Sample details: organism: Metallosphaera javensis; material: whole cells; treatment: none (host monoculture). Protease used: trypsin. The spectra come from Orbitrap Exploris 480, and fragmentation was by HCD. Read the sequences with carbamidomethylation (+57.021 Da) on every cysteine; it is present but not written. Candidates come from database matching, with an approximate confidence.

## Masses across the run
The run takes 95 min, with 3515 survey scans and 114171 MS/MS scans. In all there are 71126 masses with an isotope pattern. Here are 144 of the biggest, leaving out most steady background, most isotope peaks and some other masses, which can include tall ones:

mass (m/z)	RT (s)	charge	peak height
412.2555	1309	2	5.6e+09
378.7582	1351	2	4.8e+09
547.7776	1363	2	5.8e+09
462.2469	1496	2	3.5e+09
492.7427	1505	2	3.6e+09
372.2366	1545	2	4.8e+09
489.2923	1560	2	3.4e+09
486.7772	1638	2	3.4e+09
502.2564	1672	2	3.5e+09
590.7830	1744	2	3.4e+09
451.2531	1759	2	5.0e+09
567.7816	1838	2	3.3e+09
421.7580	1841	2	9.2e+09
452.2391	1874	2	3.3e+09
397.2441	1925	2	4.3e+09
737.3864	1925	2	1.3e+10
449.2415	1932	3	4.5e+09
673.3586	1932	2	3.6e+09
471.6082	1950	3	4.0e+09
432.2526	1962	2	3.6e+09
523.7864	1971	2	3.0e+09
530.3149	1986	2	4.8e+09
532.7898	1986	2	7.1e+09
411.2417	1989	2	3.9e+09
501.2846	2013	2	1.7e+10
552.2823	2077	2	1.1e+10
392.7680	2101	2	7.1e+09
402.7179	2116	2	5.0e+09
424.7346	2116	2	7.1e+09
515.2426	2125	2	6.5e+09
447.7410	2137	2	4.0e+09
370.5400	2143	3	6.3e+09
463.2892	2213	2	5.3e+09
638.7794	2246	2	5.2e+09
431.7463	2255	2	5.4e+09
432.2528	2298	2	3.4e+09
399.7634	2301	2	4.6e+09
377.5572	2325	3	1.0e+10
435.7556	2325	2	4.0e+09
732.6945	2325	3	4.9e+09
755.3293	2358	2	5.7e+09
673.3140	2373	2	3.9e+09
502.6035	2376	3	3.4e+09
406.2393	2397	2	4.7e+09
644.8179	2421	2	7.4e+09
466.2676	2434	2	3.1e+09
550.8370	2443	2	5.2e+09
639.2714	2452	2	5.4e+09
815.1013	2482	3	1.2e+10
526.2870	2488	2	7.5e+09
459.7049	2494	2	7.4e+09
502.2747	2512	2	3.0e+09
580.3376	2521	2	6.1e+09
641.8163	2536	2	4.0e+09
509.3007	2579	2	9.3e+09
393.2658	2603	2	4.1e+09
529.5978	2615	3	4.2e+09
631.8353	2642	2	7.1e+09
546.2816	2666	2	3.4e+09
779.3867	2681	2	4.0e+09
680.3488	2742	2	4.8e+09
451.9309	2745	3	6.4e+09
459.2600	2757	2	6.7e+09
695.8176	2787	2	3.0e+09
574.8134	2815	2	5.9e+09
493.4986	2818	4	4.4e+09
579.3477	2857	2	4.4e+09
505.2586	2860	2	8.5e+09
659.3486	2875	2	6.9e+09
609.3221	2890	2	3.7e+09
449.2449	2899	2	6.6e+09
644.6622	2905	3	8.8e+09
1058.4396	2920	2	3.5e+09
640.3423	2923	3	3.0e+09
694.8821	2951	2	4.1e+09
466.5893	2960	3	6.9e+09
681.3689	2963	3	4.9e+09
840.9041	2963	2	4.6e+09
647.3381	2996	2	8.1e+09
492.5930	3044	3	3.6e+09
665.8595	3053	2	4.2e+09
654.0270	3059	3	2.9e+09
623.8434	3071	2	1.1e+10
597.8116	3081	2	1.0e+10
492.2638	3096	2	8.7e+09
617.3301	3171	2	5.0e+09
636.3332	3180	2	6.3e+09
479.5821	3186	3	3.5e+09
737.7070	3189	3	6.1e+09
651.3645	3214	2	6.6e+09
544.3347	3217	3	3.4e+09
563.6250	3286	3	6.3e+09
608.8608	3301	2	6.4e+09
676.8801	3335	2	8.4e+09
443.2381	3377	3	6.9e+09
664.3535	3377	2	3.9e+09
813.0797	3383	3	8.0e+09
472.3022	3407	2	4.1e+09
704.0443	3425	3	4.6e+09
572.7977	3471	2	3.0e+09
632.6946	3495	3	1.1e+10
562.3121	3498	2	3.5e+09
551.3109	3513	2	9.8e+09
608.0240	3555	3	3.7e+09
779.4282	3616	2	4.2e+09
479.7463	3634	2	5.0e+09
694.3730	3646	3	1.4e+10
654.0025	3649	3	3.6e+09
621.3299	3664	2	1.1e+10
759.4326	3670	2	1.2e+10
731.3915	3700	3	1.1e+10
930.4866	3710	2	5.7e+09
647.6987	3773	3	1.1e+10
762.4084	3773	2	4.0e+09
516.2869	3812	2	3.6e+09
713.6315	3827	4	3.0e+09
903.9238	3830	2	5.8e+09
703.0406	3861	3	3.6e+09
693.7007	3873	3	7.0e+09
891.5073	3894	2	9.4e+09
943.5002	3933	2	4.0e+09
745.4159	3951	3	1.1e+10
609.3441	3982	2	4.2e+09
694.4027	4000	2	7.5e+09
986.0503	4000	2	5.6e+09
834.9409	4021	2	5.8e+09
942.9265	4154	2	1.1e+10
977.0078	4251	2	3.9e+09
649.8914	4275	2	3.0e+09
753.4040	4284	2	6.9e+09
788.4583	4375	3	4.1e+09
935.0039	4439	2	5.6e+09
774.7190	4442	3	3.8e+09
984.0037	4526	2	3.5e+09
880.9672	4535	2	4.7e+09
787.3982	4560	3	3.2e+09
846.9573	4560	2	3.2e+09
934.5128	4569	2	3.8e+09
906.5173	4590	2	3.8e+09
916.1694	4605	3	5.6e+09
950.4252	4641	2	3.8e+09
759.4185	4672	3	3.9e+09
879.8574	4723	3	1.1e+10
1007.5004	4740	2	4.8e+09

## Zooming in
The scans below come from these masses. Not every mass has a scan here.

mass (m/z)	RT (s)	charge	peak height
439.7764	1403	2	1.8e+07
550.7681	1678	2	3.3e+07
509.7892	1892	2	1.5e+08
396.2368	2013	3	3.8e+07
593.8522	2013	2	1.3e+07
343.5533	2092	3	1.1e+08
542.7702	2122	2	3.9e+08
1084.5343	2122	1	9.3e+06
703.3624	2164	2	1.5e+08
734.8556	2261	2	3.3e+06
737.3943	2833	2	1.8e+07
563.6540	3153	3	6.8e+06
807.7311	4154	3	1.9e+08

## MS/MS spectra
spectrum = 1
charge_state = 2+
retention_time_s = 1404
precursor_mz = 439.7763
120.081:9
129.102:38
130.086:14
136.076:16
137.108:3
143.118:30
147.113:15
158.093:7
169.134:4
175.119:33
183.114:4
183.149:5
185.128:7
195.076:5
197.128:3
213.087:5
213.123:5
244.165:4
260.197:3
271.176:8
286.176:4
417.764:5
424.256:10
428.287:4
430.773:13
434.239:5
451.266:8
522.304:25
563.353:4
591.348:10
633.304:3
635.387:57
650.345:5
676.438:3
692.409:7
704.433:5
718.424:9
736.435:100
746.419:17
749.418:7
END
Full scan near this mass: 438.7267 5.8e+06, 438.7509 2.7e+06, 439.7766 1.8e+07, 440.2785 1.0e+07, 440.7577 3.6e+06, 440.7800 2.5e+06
Labelled peaks: 136.08 -> imm. Y; 158.09 -> y1-NH3; 175.12 -> y1; 185.13 -> internal LA; 244.17 -> b2; 271.18 -> y2-NH3; 286.18 -> internal TLA; 428.29 -> b4; 430.77 -> prec-H2O++; 434.24 -> y3-NH3; 451.27 -> y3; 522.30 -> y4; 563.35 -> a5; 591.35 -> b5; 635.39 -> y5; 676.44 -> a6; 704.43 -> b6; 718.42 -> y6-H2O; 736.44 -> y6
Best match: K(+14.02)TLAYLR, good, 90%

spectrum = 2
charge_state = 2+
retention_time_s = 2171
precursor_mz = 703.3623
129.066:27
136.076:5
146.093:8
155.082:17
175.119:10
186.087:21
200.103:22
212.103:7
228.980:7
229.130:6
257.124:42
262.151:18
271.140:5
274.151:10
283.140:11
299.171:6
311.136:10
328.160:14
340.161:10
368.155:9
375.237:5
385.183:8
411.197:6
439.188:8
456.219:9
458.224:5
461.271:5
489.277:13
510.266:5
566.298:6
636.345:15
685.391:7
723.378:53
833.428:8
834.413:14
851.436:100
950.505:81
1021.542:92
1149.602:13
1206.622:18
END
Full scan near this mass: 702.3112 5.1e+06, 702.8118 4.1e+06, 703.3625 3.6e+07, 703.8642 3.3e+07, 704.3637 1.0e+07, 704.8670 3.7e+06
Labelled peaks: 129.07 -> b2; 175.12 -> y1; 186.09 -> internal GQ; 200.10 -> b3; 229.13 -> a4; 257.12 -> b4; 262.15 -> y2; 299.17 -> internal QAV; 328.16 -> internal AAGQ; 368.16 -> b5-NH3; 375.24 -> y3; 385.18 -> b5; 439.19 -> b6-NH3; 456.22 -> b6; 489.28 -> y4; 566.30 -> y10-H2O++; 636.35 -> y5; 723.38 -> y6; 833.43 -> y7-H2O; 834.41 -> y7-NH3; 851.44 -> y7; 950.51 -> y8; 1021.54 -> y9; 1149.60 -> y10; 1206.62 -> y11
Best match: GAAGQAVQSFNISR, firm, 99%

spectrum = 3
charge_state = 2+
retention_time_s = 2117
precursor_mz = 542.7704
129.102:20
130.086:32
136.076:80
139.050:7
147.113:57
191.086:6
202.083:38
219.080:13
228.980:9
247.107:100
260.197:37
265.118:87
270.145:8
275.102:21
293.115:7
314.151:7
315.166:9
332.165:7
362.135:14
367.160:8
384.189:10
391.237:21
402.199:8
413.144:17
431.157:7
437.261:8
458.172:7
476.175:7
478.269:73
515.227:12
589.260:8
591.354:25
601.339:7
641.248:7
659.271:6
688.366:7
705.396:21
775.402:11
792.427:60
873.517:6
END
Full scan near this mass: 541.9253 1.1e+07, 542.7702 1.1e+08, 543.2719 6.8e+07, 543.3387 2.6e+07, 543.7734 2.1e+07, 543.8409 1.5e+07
Labelled peaks: 129.10 -> y1-H2O; 130.09 -> y1-NH3; 136.08 -> imm. Y; 147.11 -> y1; 191.09 -> internal SM-CO; 202.08 -> internal SN; 219.08 -> internal SM; 260.20 -> y2; 265.12 -> a2; 275.10 -> b2-H2O; 293.12 -> b2; 314.15 -> internal ISM-H2O; 315.17 -> internal SNI; 332.17 -> internal ISM; 362.14 -> b3-H2O; 391.24 -> y3; 402.20 -> internal SNIS; 476.18 -> b4-H2O; 478.27 -> y4; 589.26 -> b5-H2O; 591.35 -> y5; 688.37 -> y6-NH3; 705.40 -> y6; 775.40 -> y7-NH3; 792.43 -> y7
Best match: EYSNISMIK, firm, 99%

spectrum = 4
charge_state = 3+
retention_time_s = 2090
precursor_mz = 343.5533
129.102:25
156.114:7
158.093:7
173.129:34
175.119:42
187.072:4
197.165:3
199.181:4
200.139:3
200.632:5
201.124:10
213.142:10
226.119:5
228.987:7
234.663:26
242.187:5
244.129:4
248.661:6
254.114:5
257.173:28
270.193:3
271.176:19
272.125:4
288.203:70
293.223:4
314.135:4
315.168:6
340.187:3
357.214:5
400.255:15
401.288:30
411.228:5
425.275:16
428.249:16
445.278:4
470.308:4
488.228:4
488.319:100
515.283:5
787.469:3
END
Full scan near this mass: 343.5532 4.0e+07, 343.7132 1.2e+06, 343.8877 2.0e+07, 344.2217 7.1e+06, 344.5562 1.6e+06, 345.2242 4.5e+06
Labelled peaks: no assignments
Best match: unidentified

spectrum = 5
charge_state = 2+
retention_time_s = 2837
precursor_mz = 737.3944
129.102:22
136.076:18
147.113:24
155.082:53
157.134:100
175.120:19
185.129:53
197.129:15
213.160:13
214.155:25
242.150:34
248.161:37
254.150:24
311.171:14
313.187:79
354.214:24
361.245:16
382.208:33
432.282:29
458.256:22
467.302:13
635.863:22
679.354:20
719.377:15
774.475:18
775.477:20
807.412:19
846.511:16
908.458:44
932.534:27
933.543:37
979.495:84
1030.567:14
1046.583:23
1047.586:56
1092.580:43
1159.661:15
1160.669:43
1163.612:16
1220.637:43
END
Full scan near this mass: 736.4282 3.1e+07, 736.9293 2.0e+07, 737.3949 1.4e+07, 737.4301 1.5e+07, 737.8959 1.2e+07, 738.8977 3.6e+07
Labelled peaks: 155.08 -> b2; 175.12 -> y1; 242.15 -> internal GAI; 254.15 -> b3; 311.17 -> b4; 313.19 -> internal GAIA; 354.21 -> a5; 382.21 -> b5; 679.35 -> y6; 807.41 -> y7; 908.46 -> y8; 979.50 -> y9; 1092.58 -> y10; 1163.61 -> y11; 1220.64 -> y12
Best match: PGVGAIATQAFANTR, firm, 99%

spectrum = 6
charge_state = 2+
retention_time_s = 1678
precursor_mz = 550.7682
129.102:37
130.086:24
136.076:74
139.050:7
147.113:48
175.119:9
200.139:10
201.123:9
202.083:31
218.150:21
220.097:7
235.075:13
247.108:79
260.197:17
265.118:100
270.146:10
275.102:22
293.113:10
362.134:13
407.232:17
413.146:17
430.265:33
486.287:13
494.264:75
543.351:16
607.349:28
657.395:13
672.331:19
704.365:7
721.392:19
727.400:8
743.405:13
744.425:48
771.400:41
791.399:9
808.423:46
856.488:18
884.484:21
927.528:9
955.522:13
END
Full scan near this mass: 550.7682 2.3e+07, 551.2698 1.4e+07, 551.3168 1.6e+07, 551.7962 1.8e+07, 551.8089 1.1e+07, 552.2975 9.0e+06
Relative to scan 3, this peptide measures about 16.00 Da heavier. The peaks in common include that scan's b2, y1 and y2. Shifted by that mass: scan 3's y3 to 407.23, y4 to 494.26, y5 to 607.35, y6 to 721.39, y7 to 808.42.
Labelled peaks: 129.10 -> y1-H2O; 130.09 -> y1-NH3; 136.08 -> imm. Y; 147.11 -> y1; 201.12 -> internal IS; 202.08 -> internal SN; 235.08 -> internal SM(+15.99); 260.20 -> y2; 265.12 -> a2; 275.10 -> b2-H2O; 293.11 -> b2; 362.13 -> b3-H2O; 407.23 -> y3; 430.27 -> y4-CH4SO; 494.26 -> y4; 543.35 -> y5-CH4SO; 607.35 -> y5; 657.40 -> y6-CH4SO; 704.37 -> y6-NH3; 721.39 -> y6; 744.43 -> y7-CH4SO; 791.40 -> y7-NH3; 808.42 -> y7
Best match: EYSNISM(+15.99)IK, firm, 99%

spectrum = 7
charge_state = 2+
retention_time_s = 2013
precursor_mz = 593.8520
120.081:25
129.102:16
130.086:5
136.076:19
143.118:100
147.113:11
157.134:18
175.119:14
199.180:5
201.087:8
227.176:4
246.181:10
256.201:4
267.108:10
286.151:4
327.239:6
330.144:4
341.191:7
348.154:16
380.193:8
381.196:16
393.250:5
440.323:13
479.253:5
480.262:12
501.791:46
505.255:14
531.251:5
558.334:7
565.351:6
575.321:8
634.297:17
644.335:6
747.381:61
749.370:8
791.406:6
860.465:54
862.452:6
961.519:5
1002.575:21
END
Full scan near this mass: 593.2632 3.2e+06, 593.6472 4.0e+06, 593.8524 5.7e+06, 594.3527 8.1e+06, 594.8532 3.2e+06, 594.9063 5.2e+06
Labelled peaks: 157.13 -> a2; 175.12 -> y1; 199.18 -> internal II-CO; 201.09 -> internal EA; 227.18 -> internal II; 256.20 -> internal IK(+14.02); 286.15 -> y2-NH3; 327.24 -> b3; 440.32 -> b4; 501.79 -> y8++; 505.26 -> y4; 558.33 -> y9++; 634.30 -> y5; 747.38 -> y6; 860.47 -> y7; 1002.58 -> y8
Best match: AIK(+14.02)IIEAMQR, good, 90%

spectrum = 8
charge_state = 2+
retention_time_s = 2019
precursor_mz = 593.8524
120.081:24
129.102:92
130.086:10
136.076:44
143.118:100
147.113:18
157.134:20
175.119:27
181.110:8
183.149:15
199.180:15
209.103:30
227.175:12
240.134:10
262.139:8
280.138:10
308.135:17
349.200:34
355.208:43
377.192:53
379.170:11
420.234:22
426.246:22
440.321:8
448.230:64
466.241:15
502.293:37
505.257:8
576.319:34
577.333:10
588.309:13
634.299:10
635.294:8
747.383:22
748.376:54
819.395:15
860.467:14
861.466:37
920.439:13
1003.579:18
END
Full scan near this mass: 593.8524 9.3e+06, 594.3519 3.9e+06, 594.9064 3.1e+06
Labelled peaks: 157.13 -> a2; 175.12 -> y1; 440.32 -> b4; 505.26 -> y4; 634.30 -> y5; 747.38 -> y6; 860.47 -> y7
Best match: AIK(+14.02)IIEAMQR, tentative, 40%

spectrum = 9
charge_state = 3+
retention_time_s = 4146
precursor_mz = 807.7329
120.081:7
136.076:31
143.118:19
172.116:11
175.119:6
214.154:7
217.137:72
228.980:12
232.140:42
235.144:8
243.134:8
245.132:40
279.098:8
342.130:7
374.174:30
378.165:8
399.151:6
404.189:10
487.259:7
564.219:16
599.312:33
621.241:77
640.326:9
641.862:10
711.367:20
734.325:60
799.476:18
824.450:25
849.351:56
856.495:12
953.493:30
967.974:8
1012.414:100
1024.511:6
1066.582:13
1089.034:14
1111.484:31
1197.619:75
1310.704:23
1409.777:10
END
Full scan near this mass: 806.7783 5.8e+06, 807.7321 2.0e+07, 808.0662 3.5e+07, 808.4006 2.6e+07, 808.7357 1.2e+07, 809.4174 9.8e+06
Labelled peaks: no assignments
Best match: no reliable match

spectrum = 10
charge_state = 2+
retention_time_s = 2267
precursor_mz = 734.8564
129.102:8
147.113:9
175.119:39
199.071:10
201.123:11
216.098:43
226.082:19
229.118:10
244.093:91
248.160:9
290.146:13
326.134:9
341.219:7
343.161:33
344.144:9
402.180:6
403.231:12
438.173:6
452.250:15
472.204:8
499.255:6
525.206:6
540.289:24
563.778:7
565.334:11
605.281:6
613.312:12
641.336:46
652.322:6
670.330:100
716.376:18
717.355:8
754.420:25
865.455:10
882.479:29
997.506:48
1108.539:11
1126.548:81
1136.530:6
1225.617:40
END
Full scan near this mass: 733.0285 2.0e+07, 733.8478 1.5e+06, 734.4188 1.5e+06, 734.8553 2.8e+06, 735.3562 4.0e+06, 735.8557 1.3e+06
Labelled peaks: 175.12 -> y1; 201.12 -> internal EV-CO; 216.10 -> a2; 226.08 -> b2-H2O; 229.12 -> internal EV; 244.09 -> b2; 290.15 -> y2; 326.13 -> b3-NH3; 343.16 -> b3; 344.14 -> internal VED; 403.23 -> y3; 472.20 -> b4; 499.26 -> y8++; 540.29 -> y4; 563.78 -> y9++; 613.31 -> y10++; 641.34 -> y5; 754.42 -> y6; 865.46 -> y7-NH3; 882.48 -> y7; 997.51 -> y8; 1108.54 -> y9-H2O; 1126.55 -> y9; 1225.62 -> y10
Best match: NEVEDQITHIDR, firm, 99%

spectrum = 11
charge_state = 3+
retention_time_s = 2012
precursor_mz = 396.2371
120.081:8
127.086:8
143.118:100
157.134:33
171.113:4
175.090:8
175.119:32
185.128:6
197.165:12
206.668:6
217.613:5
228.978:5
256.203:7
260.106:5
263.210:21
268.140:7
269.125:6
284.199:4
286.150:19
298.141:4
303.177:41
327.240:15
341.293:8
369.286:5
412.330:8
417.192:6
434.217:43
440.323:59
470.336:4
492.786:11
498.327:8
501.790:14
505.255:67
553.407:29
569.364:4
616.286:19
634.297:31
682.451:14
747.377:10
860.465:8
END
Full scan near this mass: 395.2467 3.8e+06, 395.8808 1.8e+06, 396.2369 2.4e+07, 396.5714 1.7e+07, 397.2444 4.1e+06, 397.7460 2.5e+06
The same neutral mass as scan 7, at another charge and at about the same time. Shared peaks include scan 7's b3, b4, y1, y4, y5, y6, y7 and y8++.
Labelled peaks: 157.13 -> a2; 175.12 -> y1; 185.13 -> b2; 217.61 -> y3++; 256.20 -> internal IK(+14.02); 260.11 -> internal MQ; 286.15 -> y2-NH3; 303.18 -> y2; 327.24 -> b3; 369.29 -> internal IK(+14.02)I; 412.33 -> a4; 417.19 -> y3-NH3; 434.22 -> y3; 440.32 -> b4; 492.79 -> y8-H2O++; 498.33 -> internal K(+14.02)IIE; 501.79 -> y8++; 505.26 -> y4; 553.41 -> b5; 616.29 -> y5-H2O; 634.30 -> y5; 682.45 -> b6; 747.38 -> y6; 860.47 -> y7
Best match: AIK(+14.02)IIEAMQR, good, 90%

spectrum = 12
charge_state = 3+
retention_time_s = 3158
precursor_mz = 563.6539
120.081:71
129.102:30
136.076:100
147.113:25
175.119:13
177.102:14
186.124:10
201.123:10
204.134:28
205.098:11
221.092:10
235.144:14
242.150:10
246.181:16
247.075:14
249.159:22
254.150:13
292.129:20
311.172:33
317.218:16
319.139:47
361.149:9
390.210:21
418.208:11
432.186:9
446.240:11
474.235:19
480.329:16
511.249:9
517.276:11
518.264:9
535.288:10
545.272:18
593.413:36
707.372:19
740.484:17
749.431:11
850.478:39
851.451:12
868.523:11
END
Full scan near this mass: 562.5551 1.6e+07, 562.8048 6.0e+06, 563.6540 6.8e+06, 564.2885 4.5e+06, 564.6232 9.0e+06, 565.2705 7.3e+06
Labelled peaks: no assignments
Best match: unassigned

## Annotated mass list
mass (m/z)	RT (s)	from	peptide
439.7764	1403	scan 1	K(+14.02)TLAYLR
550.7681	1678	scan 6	EYSNISM(+15.99)IK
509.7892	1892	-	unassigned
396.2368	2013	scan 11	AIK(+14.02)IIEAMQR
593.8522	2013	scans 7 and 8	AIK(+14.02)IIEAMQR
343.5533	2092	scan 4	unassigned
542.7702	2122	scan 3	EYSNISMIK
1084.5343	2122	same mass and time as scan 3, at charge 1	EYSNISMIK
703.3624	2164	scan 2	GAAGQAVQSFNISR
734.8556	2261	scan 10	NEVEDQITHIDR
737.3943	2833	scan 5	PGVGAIATQAFANTR
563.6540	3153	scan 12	unassigned
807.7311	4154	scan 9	unassigned